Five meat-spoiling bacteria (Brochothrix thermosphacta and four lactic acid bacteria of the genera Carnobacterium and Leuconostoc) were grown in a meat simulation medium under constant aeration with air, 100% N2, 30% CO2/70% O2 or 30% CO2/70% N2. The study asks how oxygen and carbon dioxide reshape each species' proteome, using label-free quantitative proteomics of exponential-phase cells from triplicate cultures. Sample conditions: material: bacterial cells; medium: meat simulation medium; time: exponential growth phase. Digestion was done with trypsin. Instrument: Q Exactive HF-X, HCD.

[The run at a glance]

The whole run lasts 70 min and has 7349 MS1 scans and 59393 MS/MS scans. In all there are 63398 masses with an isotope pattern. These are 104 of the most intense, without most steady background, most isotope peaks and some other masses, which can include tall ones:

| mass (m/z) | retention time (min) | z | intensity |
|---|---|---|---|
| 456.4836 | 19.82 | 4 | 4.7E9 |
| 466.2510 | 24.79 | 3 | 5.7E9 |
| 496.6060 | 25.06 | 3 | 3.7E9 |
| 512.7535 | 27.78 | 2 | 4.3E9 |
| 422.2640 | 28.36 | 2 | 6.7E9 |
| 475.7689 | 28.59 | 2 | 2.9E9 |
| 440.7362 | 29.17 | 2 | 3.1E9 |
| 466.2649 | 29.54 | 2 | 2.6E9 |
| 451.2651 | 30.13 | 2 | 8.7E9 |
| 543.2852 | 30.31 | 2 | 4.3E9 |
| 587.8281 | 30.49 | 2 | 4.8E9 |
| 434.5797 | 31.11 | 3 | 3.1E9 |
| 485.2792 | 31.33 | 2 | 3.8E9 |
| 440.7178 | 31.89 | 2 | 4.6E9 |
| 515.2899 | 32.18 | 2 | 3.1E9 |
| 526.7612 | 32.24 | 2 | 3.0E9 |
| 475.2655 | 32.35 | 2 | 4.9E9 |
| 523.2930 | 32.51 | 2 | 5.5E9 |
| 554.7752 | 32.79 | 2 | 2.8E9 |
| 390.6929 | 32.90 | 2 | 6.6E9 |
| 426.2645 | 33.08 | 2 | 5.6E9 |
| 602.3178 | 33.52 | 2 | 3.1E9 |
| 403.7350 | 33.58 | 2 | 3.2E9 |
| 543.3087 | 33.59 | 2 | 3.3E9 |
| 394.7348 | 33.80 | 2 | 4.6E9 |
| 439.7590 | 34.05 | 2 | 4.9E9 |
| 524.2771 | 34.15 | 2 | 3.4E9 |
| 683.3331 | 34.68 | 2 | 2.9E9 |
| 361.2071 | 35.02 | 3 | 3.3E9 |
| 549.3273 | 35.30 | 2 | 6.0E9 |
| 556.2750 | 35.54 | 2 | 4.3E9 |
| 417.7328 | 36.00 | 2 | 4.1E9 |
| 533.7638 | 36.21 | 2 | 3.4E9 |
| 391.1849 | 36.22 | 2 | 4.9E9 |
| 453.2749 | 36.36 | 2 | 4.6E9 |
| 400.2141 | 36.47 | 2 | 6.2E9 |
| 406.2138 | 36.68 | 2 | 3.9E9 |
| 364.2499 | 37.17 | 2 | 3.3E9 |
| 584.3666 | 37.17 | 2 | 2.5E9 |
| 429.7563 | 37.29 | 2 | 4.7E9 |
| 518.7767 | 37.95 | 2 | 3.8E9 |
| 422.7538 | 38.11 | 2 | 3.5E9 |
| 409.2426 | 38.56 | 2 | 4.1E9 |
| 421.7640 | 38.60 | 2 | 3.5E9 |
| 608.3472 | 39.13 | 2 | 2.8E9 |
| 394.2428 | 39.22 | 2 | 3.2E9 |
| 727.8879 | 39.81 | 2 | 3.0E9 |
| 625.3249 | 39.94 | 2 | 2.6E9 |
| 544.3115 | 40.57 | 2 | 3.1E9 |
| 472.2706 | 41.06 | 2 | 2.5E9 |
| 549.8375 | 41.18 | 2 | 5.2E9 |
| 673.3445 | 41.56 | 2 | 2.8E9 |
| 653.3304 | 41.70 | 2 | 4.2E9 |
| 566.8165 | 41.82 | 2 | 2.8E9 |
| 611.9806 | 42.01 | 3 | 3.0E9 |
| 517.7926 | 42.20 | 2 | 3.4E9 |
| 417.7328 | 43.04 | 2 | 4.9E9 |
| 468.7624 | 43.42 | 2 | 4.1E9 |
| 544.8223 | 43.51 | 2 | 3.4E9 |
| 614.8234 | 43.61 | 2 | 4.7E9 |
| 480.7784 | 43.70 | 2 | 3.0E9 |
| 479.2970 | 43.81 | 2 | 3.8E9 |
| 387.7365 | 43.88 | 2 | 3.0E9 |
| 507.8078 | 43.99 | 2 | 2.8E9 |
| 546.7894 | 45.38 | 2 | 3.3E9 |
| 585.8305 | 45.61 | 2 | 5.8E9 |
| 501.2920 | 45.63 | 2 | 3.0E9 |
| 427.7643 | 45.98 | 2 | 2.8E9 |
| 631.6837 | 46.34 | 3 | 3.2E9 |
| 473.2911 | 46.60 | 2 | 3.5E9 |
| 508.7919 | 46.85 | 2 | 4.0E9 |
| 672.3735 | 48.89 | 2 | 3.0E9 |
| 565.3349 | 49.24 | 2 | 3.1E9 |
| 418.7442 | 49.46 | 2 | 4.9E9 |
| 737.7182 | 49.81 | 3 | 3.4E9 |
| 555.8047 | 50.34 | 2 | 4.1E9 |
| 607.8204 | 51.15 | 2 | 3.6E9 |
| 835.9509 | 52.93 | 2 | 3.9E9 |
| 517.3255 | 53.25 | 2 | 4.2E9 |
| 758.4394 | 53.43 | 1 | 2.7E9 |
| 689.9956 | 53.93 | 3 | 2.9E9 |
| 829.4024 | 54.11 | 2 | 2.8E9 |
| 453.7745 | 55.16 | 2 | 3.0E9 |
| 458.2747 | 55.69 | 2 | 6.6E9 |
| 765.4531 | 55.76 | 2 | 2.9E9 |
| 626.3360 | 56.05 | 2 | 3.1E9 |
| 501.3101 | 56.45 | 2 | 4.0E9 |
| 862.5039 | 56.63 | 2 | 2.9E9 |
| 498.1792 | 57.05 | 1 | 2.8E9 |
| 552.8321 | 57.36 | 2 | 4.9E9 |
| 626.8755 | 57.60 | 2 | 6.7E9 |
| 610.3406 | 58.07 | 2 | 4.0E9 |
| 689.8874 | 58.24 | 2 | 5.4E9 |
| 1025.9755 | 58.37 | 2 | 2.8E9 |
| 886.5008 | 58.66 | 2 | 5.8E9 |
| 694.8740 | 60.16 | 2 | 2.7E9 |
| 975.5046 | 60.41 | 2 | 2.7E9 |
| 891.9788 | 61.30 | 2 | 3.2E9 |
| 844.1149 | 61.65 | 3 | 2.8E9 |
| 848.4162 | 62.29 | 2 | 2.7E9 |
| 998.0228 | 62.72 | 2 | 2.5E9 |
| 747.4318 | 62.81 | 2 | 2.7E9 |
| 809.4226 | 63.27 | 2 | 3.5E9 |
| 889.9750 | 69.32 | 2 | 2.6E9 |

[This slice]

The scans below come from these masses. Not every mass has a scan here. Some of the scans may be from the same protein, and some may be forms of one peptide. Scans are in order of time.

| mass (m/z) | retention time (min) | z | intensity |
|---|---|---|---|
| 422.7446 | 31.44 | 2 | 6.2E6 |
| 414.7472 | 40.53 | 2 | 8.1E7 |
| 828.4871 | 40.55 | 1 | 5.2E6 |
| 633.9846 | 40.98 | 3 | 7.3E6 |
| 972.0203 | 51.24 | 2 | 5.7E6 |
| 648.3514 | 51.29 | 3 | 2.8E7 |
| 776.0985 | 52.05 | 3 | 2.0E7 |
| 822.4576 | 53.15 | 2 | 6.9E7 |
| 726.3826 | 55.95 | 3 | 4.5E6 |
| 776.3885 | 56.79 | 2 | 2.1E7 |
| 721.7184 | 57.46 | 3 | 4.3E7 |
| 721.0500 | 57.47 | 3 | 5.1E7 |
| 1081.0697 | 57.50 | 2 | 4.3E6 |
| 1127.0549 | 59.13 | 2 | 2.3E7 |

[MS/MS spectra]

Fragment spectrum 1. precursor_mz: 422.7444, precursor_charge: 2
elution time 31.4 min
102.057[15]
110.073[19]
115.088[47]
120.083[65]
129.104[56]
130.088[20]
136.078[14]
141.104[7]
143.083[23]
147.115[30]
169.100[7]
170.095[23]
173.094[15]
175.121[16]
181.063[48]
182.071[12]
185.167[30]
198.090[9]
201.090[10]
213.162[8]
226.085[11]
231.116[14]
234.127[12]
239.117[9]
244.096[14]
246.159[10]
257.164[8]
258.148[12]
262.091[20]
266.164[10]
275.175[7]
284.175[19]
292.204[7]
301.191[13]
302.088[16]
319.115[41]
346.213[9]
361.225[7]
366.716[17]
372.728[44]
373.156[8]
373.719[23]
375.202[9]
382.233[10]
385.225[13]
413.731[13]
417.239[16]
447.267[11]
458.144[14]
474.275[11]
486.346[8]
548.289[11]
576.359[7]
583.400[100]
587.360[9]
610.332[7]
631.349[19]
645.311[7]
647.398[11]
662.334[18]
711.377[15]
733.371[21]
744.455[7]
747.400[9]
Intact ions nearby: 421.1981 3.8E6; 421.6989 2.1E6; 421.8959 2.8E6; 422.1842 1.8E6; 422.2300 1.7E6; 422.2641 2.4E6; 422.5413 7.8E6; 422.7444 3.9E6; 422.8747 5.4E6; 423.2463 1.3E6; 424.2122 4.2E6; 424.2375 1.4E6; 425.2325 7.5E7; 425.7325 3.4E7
Likeliest peptide: NM(ox)PIVVR, 0.90
Protein: Alpha-ketoacid dehydrogenase subunit beta (C122C_2001, A0A9Q3SY92)
Interpreted peaks: 175.121 y_1 +R | 486.346 y_4 +IVV | 583.400 y_5 +P | 292.204 y_5^2+ | 262.091 b_2 +NM(ox) | 257.164 y_2-NH3 | 198.090 b_2-CH4SO

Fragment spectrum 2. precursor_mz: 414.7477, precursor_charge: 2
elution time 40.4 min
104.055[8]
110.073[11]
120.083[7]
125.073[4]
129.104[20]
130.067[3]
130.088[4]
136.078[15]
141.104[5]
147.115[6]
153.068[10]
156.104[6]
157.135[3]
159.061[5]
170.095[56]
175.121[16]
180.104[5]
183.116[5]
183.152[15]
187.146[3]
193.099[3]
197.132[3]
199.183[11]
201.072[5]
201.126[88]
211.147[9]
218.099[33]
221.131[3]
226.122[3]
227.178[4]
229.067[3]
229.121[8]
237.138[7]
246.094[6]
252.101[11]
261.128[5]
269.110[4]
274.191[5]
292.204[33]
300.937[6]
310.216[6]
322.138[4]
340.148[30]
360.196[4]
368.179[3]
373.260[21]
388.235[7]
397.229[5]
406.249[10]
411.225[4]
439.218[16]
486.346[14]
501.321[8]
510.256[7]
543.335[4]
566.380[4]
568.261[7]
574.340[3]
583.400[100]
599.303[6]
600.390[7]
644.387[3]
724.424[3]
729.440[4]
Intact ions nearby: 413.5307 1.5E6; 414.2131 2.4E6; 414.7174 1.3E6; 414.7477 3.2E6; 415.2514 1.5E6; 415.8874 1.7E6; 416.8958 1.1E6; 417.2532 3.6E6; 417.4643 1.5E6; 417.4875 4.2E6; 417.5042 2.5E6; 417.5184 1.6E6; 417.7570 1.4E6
Relative to scan 1, this peptide measures about 15.99 Da lighter. The peaks in common include scan 1's y_1, y_4, y_5 and y_5^2+. Shifted by that mass: scan 1's b_2 to 246.094.
Likeliest peptide: NMPIVVR, 0.98
Protein: Alpha-ketoacid dehydrogenase subunit beta (C122C_2001, A0A9Q3SY92)
Interpreted peaks: 175.121 y_1 +R | 274.191 y_2 +V | 373.260 y_3 +V | 486.346 y_4 +I | 583.400 y_5 +P | 292.204 y_5^2+ | 246.094 b_2 +NM | 229.067 b_2-NH3 | 218.099 a_2 | 310.216 int(PIV) | 104.055 imm M

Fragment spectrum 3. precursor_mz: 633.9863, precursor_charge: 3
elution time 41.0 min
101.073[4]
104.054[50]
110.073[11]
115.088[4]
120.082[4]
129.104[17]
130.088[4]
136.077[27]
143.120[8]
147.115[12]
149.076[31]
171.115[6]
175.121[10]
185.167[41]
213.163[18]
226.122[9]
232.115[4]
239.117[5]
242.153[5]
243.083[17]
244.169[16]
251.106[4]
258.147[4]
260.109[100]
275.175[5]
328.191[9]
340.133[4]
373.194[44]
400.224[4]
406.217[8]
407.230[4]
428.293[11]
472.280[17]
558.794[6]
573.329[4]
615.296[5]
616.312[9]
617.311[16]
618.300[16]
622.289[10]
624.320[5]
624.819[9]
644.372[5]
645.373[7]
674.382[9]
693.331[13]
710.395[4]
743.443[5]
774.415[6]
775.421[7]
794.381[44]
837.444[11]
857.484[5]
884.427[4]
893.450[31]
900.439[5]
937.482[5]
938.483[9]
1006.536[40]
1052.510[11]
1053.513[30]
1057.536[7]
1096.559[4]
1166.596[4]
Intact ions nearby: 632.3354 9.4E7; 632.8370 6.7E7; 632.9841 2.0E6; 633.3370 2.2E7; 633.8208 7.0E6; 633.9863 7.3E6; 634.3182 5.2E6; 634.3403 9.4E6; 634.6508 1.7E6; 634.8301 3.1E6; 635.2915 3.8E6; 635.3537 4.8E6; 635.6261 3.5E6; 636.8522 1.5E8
Likeliest peptide: SMKGDVPQGYYTTPLDK, 0.99
Protein: Alpha-ketoacid dehydrogenase subunit beta (C122C_2001, A0A9Q3SY92)
Interpreted peaks: 147.115 y_1 +K | 472.280 y_4 +PLD | 573.329 y_5 +T | 674.382 y_6 +T | 837.444 y_7 +Y | 1057.536 y_9 +GY | 618.300 b_6 | 900.439 b_9 +PQG | 129.104 y_1-H2O | 130.088 y_1-NH3 | 101.073 imm Q | 104.054 imm M | 136.077 imm Y
Likely co-fragmented peptide: MQLVTASEMQK (2+, m/z 633.32): 260.109 b_2 | 275.175 y_2 | 373.194 b_3 | 406.217 y_3 | 693.331 y_6 | 794.381 y_7 | 893.450 y_8 | 1006.536 y_9

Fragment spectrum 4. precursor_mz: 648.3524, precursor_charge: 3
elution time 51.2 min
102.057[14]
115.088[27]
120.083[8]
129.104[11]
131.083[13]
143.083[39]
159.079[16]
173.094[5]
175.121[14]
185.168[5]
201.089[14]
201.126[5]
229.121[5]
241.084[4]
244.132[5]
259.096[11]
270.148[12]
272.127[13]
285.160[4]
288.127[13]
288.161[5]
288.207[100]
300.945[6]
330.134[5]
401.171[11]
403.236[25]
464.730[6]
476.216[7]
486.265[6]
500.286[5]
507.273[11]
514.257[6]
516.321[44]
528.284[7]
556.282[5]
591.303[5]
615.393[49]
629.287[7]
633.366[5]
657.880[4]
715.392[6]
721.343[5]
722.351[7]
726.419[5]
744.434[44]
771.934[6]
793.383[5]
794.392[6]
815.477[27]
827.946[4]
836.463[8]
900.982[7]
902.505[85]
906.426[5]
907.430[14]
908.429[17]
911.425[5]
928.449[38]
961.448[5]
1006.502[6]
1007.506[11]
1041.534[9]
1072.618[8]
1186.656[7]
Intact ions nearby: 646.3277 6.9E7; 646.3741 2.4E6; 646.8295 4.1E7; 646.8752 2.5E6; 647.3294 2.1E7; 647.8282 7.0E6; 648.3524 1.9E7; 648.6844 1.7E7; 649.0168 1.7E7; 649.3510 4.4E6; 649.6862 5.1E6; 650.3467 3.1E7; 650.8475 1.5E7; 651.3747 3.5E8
Likeliest peptide: AAEELDKNGISAEVLDLR, 0.99
Protein: Alpha-ketoacid dehydrogenase subunit beta (C122C_2001, A0A9Q3SY92)
Interpreted peaks: 175.121 y_1 +R | 288.207 y_2 +L | 403.236 y_3 +D | 516.321 y_4 +L | 615.393 y_5 +V | 744.434 y_6 +E | 815.477 y_7 +A | 902.505 y_8 +S | 1072.618 y_10 +GI | 1186.656 y_11 +N | 657.880 y_12^2+ +K | 715.392 y_13^2+ +D | 771.934 y_14^2+ +L | 836.463 y_15^2+ +E | 900.982 y_16^2+ +E | 143.083 b_2 +AA | 272.127 b_3 +E | 401.171 b_4 +E | 514.257 b_5 +L | 629.287 b_6 +D | 928.449 b_9 +KNG | 464.730 b_9^2+ | 1041.534 b_10 +I | 726.419 y_6-H2O | 827.946 y_15-NH3^2+ | 911.425 b_9-NH3 | 591.303 b_12-H2O^2+ | 115.088 a_2 | 244.132 a_3 | 486.265 a_5 | 131.083 int(SA-CO) | 159.079 int(SA) | 173.094 int(AE-CO) | 201.089 int(AE) | 201.126 int(IS) | 229.121 int(LD) | 241.084 int(EE-H2O) | 259.096 int(EE) | 285.160 int(NGI) | 330.134 int(AEE) | 102.057 imm E

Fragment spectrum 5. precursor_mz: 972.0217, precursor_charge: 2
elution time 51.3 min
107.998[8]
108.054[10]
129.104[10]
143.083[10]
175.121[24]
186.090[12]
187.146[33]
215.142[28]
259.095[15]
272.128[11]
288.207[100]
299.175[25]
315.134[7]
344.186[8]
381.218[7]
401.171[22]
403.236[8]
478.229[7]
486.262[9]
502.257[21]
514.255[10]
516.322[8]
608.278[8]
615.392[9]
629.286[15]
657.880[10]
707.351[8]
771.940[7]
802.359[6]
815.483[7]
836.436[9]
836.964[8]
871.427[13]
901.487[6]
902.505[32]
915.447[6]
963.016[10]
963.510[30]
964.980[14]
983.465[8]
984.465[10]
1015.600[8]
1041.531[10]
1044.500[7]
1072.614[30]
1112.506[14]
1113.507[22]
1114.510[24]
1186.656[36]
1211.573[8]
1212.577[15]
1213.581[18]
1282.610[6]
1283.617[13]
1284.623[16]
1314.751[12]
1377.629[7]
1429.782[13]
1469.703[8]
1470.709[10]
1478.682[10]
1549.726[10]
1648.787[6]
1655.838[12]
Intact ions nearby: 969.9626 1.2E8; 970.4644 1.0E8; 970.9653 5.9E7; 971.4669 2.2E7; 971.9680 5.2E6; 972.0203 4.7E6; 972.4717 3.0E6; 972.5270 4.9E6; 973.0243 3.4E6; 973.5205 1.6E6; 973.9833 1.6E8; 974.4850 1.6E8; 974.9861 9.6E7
Same neutral mass as scan 4, in a different charge state and at about the same time. The peaks in common include scan 4's y_3, y_4, y_5, y_8, y_10, y_11, y_12^2+ and y_14^2+.
Likeliest peptide: AAEELDKNGISAEVLDLR, 0.99
Protein: Alpha-ketoacid dehydrogenase subunit beta (C122C_2001, A0A9Q3SY92)
Interpreted peaks: 175.121 y_1 +R | 288.207 y_2 +L | 403.236 y_3 +D | 516.322 y_4 +L | 615.392 y_5 +V | 902.505 y_8 +SAE | 1015.600 y_9 +I | 1072.614 y_10 +G | 1186.656 y_11 +N | 1314.751 y_12 +K | 657.880 y_12^2+ | 1429.782 y_13 +D | 771.940 y_14^2+ +L | 143.083 b_2 +AA | 272.128 b_3 +E | 401.171 b_4 +E | 514.255 b_5 +L | 629.286 b_6 +D | 871.427 b_8 +KN | 1041.531 b_10 +GI | 1655.838 b_16 | 486.262 a_5 | 963.016 parent-H2O^2+ | 963.510 parent-NH3^2+ | 259.095 int(EE)

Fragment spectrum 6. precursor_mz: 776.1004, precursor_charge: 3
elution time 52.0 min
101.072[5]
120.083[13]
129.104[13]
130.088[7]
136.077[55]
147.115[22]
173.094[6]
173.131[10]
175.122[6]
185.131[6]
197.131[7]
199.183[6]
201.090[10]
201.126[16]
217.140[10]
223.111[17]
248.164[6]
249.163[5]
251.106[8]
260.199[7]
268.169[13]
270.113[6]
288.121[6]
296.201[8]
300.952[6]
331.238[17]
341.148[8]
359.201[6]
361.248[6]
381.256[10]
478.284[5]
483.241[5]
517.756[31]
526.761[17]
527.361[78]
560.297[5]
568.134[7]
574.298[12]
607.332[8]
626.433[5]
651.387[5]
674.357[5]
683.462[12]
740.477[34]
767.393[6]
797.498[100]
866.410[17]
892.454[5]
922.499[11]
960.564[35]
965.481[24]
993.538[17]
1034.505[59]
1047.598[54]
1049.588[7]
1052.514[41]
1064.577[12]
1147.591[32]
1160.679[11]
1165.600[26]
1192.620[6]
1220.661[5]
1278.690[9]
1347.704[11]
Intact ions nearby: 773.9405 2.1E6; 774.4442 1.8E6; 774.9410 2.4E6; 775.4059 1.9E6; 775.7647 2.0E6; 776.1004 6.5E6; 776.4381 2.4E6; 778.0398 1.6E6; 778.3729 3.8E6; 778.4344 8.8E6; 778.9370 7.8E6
Likeliest peptide: AAVVHEGSDVSIISYGGGVPVALK isolated at M+1, 0.99
Protein: Alpha-ketoacid dehydrogenase subunit beta (C122C_2001, A0A9Q3SY92)
Interpreted peaks: 147.115 y_1 +K | 260.199 y_2 +L | 331.238 y_3 +A | 527.361 y_5 +PV | 626.433 y_6 +V | 740.477 y_8 +GG | 797.498 y_9 +G | 960.564 y_10 +Y | 1047.598 y_11 +S | 1160.679 y_12 +I | 478.284 b_5 | 607.332 b_6 +E | 866.410 b_9 +GSD | 965.481 b_10 +V | 483.241 b_10^2+ | 1052.514 b_11 +S | 526.761 b_11^2+ | 1165.600 b_12 +I | 1278.690 b_13 +I | 129.104 y_1-H2O | 130.088 y_1-NH3 | 1034.505 b_11-H2O | 517.756 b_11-H2O^2+ | 1147.591 b_12-H2O | 574.298 b_12-H2O^2+ | 1347.704 b_14-H2O | 674.357 b_14-H2O^2+ | 173.131 int(SI-CO) | 185.131 int(AL) | 197.131 int(VP) | 201.126 int(SI) | 223.111 int(SY-CO) | 251.106 int(SY) | 268.169 int(PVA) | 296.201 int(VPV) | 381.256 int(PVAL) | 136.077 imm Y

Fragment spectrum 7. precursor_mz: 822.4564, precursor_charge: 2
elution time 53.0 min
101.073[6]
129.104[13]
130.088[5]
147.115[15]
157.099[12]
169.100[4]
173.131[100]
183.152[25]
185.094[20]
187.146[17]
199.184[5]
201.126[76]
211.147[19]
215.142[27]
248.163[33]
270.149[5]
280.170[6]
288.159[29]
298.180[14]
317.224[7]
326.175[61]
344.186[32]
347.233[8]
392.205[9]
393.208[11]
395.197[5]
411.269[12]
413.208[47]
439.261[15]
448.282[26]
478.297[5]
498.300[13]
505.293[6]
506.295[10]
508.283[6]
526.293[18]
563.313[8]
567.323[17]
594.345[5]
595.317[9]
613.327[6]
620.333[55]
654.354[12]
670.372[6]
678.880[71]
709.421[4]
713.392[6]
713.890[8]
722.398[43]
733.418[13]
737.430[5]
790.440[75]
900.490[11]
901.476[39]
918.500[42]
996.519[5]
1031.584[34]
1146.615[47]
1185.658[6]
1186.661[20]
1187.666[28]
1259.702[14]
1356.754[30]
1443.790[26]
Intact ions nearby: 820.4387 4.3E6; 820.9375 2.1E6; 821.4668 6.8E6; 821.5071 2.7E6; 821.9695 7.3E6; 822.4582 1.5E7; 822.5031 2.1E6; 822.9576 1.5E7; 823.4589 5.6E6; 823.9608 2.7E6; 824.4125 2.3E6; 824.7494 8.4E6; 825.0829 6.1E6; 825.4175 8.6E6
Likeliest peptide: TVSPLDIQGIGDTVTK, 0.99
Protein: Alpha-ketoacid dehydrogenase subunit beta (C122C_2001, A0A9Q3SY92)
Interpreted peaks: 147.115 y_1 +K | 248.163 y_2 +T | 347.233 y_3 +V | 448.282 y_4 +T | 563.313 y_5 +D | 620.333 y_6 +G | 733.418 y_7 +I | 790.440 y_8 +G | 918.500 y_9 +Q | 1031.584 y_10 +I | 1146.615 y_11 +D | 1259.702 y_12 +L | 1356.754 y_13 +P | 678.880 y_13^2+ | 1443.790 y_14 +S | 722.398 y_14^2+ | 201.126 b_2 +TV | 288.159 b_3 +S | 498.300 b_5 +PL | 613.327 b_6 +D | 129.104 y_1-H2O | 130.088 y_1-NH3 | 900.490 y_9-H2O | 901.476 y_9-NH3 | 670.372 y_13-NH3^2+ | 713.392 y_14-H2O^2+ | 713.890 y_14-NH3^2+ | 270.149 b_3-H2O | 595.317 b_6-H2O | 173.131 a_2 | 157.099 int(SP-CO) | 183.152 int(PL-CO) | 185.094 int(SP) | 211.147 int(PL) | 280.170 int(SPL-H2O) | 298.180 int(SPL) | 326.175 int(PLD) | 413.208 int(SPLD) | 439.261 int(PLDI) | 567.323 int(PLDIQ) | 101.073 imm Q

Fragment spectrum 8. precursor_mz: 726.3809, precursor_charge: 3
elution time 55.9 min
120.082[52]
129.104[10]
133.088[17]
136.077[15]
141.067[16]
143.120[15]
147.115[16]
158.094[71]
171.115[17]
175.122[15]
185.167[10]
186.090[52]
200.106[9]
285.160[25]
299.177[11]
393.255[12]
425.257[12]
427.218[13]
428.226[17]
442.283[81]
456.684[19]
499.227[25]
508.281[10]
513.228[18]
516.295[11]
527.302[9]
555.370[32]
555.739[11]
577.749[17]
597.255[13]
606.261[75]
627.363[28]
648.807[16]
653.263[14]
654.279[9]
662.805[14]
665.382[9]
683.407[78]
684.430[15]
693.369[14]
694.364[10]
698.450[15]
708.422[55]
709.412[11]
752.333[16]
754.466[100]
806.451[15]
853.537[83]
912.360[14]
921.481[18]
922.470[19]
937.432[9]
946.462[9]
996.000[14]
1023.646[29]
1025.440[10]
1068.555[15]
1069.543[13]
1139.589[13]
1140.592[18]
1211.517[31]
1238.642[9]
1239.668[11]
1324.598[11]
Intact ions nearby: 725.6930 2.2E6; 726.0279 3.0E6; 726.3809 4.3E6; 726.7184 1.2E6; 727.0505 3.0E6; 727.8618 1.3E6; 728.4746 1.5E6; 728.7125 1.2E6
Likeliest peptide: TPEM(ox)HADNLEGIVAQIPGIR, 0.99
Protein: Alpha-ketoacid dehydrogenase subunit beta (C122C_2001, A0A9Q3SY92)
Interpreted peaks: 175.122 y_1 +R | 442.283 y_4 +PGI | 555.370 y_5 +I | 754.466 y_7 +AQ | 853.537 y_8 +V | 1023.646 y_10 +GI | 912.360 b_8 | 456.684 b_8^2+ | 1025.440 b_9 +L | 513.228 b_9^2+ | 577.749 b_10^2+ +E | 1211.517 b_11 +G | 606.261 b_11^2+ | 1324.598 b_12 +I | 662.805 b_12^2+ | 158.094 y_1-NH3 | 425.257 y_4-NH3 | 597.255 b_11-H2O^2+ | 171.115 a_2 | 200.106 int(AQ) | 299.177 int(VAQ)

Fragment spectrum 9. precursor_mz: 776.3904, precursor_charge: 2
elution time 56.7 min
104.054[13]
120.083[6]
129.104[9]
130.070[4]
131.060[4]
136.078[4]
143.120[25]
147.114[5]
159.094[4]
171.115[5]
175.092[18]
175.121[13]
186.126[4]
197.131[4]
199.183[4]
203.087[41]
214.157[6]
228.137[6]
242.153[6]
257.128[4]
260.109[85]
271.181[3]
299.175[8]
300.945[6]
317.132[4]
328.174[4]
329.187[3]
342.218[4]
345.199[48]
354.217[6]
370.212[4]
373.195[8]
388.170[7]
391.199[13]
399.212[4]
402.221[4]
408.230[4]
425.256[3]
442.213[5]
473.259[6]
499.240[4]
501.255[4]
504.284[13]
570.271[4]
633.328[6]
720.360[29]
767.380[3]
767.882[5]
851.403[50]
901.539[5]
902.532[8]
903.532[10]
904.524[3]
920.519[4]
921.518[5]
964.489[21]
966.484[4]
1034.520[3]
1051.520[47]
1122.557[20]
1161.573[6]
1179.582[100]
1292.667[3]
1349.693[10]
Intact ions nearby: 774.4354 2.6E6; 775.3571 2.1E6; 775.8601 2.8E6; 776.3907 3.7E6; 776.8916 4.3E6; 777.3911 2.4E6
Likeliest peptide: MAGIGASIMSEISER, 0.99
Protein: Alpha-ketoacid dehydrogenase subunit beta (C122C_2001, A0A9Q3SY92)
Interpreted peaks: 175.121 y_1 +R | 391.199 y_3 +SE | 504.284 y_4 +I | 633.328 y_5 +E | 720.360 y_6 +S | 851.403 y_7 +M | 964.489 y_8 +I | 1051.520 y_9 +S | 1122.557 y_10 +A | 1179.582 y_11 +G | 1292.667 y_12 +I | 1349.693 y_13 +G | 203.087 b_2 +MA | 260.109 b_3 +G | 373.195 b_4 +I | 501.255 b_6 +GA | 1161.573 b_12 | 175.092 a_2 | 345.199 a_4 | 473.259 a_6 | 767.380 parent-H2O^2+ | 767.882 parent-NH3^2+ | 143.120 int(GI-CO) | 171.115 int(GI) | 228.137 int(GIG) | 242.153 int(AGI) | 299.175 int(AGIG) | 329.187 int(IGAS) | 104.054 imm M

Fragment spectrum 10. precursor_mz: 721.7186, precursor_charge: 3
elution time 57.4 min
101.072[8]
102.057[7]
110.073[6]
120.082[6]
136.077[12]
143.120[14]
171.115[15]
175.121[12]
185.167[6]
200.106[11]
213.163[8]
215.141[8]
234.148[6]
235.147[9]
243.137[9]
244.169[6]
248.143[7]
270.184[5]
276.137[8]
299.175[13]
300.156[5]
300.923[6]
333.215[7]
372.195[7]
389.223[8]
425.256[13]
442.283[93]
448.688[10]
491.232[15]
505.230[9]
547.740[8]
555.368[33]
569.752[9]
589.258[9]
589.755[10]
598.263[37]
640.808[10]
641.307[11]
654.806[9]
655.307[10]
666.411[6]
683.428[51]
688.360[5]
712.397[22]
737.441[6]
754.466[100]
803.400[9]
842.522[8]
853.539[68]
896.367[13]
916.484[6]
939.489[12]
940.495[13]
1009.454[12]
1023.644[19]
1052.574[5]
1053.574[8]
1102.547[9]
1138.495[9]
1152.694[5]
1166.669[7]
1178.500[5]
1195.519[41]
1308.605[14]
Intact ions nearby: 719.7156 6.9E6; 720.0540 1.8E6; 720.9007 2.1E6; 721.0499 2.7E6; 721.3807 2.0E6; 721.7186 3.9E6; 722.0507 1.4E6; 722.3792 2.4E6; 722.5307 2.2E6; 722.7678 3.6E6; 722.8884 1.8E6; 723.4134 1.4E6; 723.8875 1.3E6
Likeliest peptide: TPEMHADNLEGIVAQIPGIR isolated at M+2, 0.99
Protein: Alpha-ketoacid dehydrogenase subunit beta (C122C_2001, A0A9Q3SY92)
Interpreted peaks: 175.121 y_1 +R | 442.283 y_4 +PGI | 555.368 y_5 +I | 683.428 y_6 +Q | 754.466 y_7 +A | 853.539 y_8 +V | 1023.644 y_10 +GI | 1152.694 y_11 +E | 896.367 b_8 | 448.688 b_8^2+ | 1009.454 b_9 +L | 505.230 b_9^2+ | 1138.495 b_10 +E | 569.752 b_10^2+ | 1195.519 b_11 +G | 598.263 b_11^2+ | 1308.605 b_12 +I | 654.806 b_12^2+ | 425.256 y_4-NH3 | 737.441 y_7-NH3 | 1178.500 b_11-NH3 | 589.258 b_11-H2O^2+ | 589.755 b_11-NH3^2+ | 171.115 a_2 | 300.156 a_3 | 185.167 int(IV-CO) | 200.106 int(AQ) | 213.163 int(IV) | 215.141 int(LE-CO) | 243.137 int(LE) | 270.184 int(GIV) | 299.175 int(VAQ) | 101.072 imm Q | 102.057 imm E | 110.073 imm H | 655.307 b_12^2+ 13C

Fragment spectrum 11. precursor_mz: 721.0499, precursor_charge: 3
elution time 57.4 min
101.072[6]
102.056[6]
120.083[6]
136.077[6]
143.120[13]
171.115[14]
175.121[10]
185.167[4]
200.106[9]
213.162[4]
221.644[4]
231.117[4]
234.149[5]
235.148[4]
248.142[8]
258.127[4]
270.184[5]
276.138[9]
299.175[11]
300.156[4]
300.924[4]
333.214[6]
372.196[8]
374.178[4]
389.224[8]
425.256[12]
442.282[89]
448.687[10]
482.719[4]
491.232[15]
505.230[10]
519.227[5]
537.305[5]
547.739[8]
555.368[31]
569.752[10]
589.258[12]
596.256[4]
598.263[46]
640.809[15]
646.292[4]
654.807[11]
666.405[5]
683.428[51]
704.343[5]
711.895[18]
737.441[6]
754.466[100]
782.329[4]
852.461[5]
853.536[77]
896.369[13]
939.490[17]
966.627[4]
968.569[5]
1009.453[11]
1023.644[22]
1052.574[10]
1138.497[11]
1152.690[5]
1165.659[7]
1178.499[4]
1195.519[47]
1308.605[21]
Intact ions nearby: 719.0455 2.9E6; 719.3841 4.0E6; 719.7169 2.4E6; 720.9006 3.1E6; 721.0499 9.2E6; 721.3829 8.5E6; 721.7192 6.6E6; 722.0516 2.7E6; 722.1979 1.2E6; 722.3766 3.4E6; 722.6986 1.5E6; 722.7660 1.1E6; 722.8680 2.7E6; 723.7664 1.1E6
Against scan 8, the neutral mass is about 15.99 Da lighter. Shared peaks include that scan's y_1, y_4, y_5, y_7, y_8 and y_10. Moved by the same mass, divided by the ion's charge: that scan's b_8 to 896.369, b_8^2+ to 448.687, b_9 to 1009.453, b_9^2+ to 505.230, b_10^2+ to 569.752.
Likeliest peptide: TPEMHADNLEGIVAQIPGIR, 0.99
Protein: Alpha-ketoacid dehydrogenase subunit beta (C122C_2001, A0A9Q3SY92)
Interpreted peaks: 175.121 y_1 +R | 442.282 y_4 +PGI | 221.644 y_4^2+ | 555.368 y_5 +I | 683.428 y_6 +Q | 754.466 y_7 +A | 853.536 y_8 +V | 966.627 y_9 +I | 1023.644 y_10 +G | 1152.690 y_11 +E | 596.256 b_5 | 782.329 b_7 +AD | 896.369 b_8 +N | 448.687 b_8^2+ | 1009.453 b_9 +L | 505.230 b_9^2+ | 1138.497 b_10 +E | 569.752 b_10^2+ | 1195.519 b_11 +G | 598.263 b_11^2+ | 1308.605 b_12 +I | 654.807 b_12^2+ | 704.343 b_13^2+ +V | 425.256 y_4-NH3 | 666.405 y_6-NH3 | 737.441 y_7-NH3 | 1178.499 b_11-NH3 | 589.258 b_11-H2O^2+ | 646.292 b_12-NH3^2+ | 171.115 a_2 | 300.156 a_3 | 185.167 int(IV-CO) | 200.106 int(AQ) | 213.162 int(IV) | 270.184 int(GIV) | 299.175 int(VAQ) | 101.072 imm Q | 102.056 imm E
Likely co-fragmented peptide: QFLLSDTVGFVSK (2+, m/z 720.90): 234.149 y_2 | 276.138 b_2 | 389.224 b_3 | 852.461 y_8 | 939.490 y_9 | 1052.574 y_10 | 1165.659 y_11

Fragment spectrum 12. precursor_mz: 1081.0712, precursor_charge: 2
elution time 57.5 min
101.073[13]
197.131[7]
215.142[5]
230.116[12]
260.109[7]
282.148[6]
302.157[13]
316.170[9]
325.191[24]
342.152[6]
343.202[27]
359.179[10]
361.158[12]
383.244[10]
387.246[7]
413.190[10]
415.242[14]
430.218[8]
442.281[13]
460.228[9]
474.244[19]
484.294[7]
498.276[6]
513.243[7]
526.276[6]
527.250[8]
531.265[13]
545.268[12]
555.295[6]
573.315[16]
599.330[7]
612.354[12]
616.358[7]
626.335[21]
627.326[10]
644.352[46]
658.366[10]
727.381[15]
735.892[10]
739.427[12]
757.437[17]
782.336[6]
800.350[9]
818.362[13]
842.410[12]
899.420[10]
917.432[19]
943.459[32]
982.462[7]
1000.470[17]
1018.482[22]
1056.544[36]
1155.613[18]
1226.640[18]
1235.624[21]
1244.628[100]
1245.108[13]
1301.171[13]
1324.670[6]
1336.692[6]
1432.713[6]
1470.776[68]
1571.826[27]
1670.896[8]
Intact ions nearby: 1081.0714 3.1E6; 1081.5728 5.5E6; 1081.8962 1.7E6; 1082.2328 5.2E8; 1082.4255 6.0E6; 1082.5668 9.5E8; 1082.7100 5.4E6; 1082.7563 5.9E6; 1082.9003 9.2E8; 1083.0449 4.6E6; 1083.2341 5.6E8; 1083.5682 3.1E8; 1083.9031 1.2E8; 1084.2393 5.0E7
Likeliest peptide: TPEMHADNLEGIVAQIPGIR, 0.60 or something else, 0.40
Protein: Alpha-ketoacid dehydrogenase subunit beta (C122C_2001, A0A9Q3SY92), if the peptide is right
Interpreted peaks: 442.281 y_4

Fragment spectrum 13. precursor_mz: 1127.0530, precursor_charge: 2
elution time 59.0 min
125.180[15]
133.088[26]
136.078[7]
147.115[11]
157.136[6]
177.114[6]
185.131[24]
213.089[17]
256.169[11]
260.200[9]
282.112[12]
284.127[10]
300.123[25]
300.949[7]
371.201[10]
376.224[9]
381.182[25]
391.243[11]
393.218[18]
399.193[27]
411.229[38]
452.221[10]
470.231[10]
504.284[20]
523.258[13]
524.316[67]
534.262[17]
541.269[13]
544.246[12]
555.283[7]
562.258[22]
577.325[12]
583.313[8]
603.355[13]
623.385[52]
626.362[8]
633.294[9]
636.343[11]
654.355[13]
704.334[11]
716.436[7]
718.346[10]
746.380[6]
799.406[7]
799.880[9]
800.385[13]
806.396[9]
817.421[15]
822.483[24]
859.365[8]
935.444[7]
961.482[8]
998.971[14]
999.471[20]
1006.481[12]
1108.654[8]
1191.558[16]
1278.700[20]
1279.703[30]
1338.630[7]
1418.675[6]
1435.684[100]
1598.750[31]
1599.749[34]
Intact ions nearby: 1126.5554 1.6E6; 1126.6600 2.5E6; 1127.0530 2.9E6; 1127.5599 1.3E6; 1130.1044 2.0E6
Likeliest peptide: IAAPDSVYPFGQAENDWMIK isolated at M+1, 0.99
Protein: Alpha-ketoacid dehydrogenase subunit beta (C122C_2001, A0A9Q3SY92)
Interpreted peaks: 147.115 y_1 +K | 260.200 y_2 +I | 391.243 y_3 +M | 577.325 y_4 +W | 806.396 y_6 +ND | 935.444 y_7 +E | 1006.481 y_8 +A | 1191.558 y_10 +GQ | 1338.630 y_11 +F | 1435.684 y_12 +P | 718.346 y_12^2+ | 1598.750 y_13 +Y | 799.880 y_13^2+ | 998.971 y_17^2+ | 185.131 b_2 +IA | 256.169 b_3 +A | 555.283 b_6 +PDS | 654.355 b_7 +V | 817.421 b_8 +Y | 636.343 b_7-H2O | 799.406 b_8-H2O | 157.136 a_2 | 626.362 a_7 | 282.112 int(PDS-H2O) | 284.127 int(APD) | 300.123 int(PDS) | 399.193 int(PDSV) | 562.258 int(PDSVY) | 136.078 imm Y | 800.385 y_13^2+ 13C | 999.471 y_17^2+ 13C | 1599.749 y_13 13C

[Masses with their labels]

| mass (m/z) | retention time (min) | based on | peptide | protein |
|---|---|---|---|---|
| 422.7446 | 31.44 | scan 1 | NM(ox)PIVVR | Alpha-ketoacid dehydrogenase subunit beta (A0A9Q3SY92) |
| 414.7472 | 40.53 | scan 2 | NMPIVVR | Alpha-ketoacid dehydrogenase subunit beta (A0A9Q3SY92) |
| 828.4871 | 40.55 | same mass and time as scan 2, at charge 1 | NMPIVVR | Alpha-ketoacid dehydrogenase subunit beta (A0A9Q3SY92) |
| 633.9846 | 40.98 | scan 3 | SMKGDVPQGYYTTPLDK | Alpha-ketoacid dehydrogenase subunit beta (A0A9Q3SY92) |
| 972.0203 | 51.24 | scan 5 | AAEELDKNGISAEVLDLR | Alpha-ketoacid dehydrogenase subunit beta (A0A9Q3SY92) |
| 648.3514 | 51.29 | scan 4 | AAEELDKNGISAEVLDLR | Alpha-ketoacid dehydrogenase subunit beta (A0A9Q3SY92) |
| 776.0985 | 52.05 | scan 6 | AAVVHEGSDVSIISYGGGVPVALK isolated at M+1 | Alpha-ketoacid dehydrogenase subunit beta (A0A9Q3SY92) |
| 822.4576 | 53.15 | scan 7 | TVSPLDIQGIGDTVTK | Alpha-ketoacid dehydrogenase subunit beta (A0A9Q3SY92) |
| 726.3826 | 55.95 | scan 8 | TPEM(ox)HADNLEGIVAQIPGIR | Alpha-ketoacid dehydrogenase subunit beta (A0A9Q3SY92) |
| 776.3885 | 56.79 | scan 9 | MAGIGASIMSEISER | Alpha-ketoacid dehydrogenase subunit beta (A0A9Q3SY92) |
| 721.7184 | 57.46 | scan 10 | TPEMHADNLEGIVAQIPGIR isolated at M+2 | Alpha-ketoacid dehydrogenase subunit beta (A0A9Q3SY92) |
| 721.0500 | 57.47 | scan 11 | TPEMHADNLEGIVAQIPGIR | Alpha-ketoacid dehydrogenase subunit beta (A0A9Q3SY92) |
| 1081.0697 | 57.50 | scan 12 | TPEMHADNLEGIVAQIPGIR (uncertain) | Alpha-ketoacid dehydrogenase subunit beta (A0A9Q3SY92), if the peptide is right |
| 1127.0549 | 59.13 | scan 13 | IAAPDSVYPFGQAENDWMIK isolated at M+1 | Alpha-ketoacid dehydrogenase subunit beta (A0A9Q3SY92) |

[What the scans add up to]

- Scans 1, 2, 3, 4, 5, 6, 7, 8, 9, 10, 11 and 13: 8 peptides of Alpha-ketoacid dehydrogenase subunit beta (C122C_2001, A0A9Q3SY92). These scans cover residues 110-116, 125-144, 179-253, 266-280 and 292-311 of its 326 residues. Scan 12 may belong here too.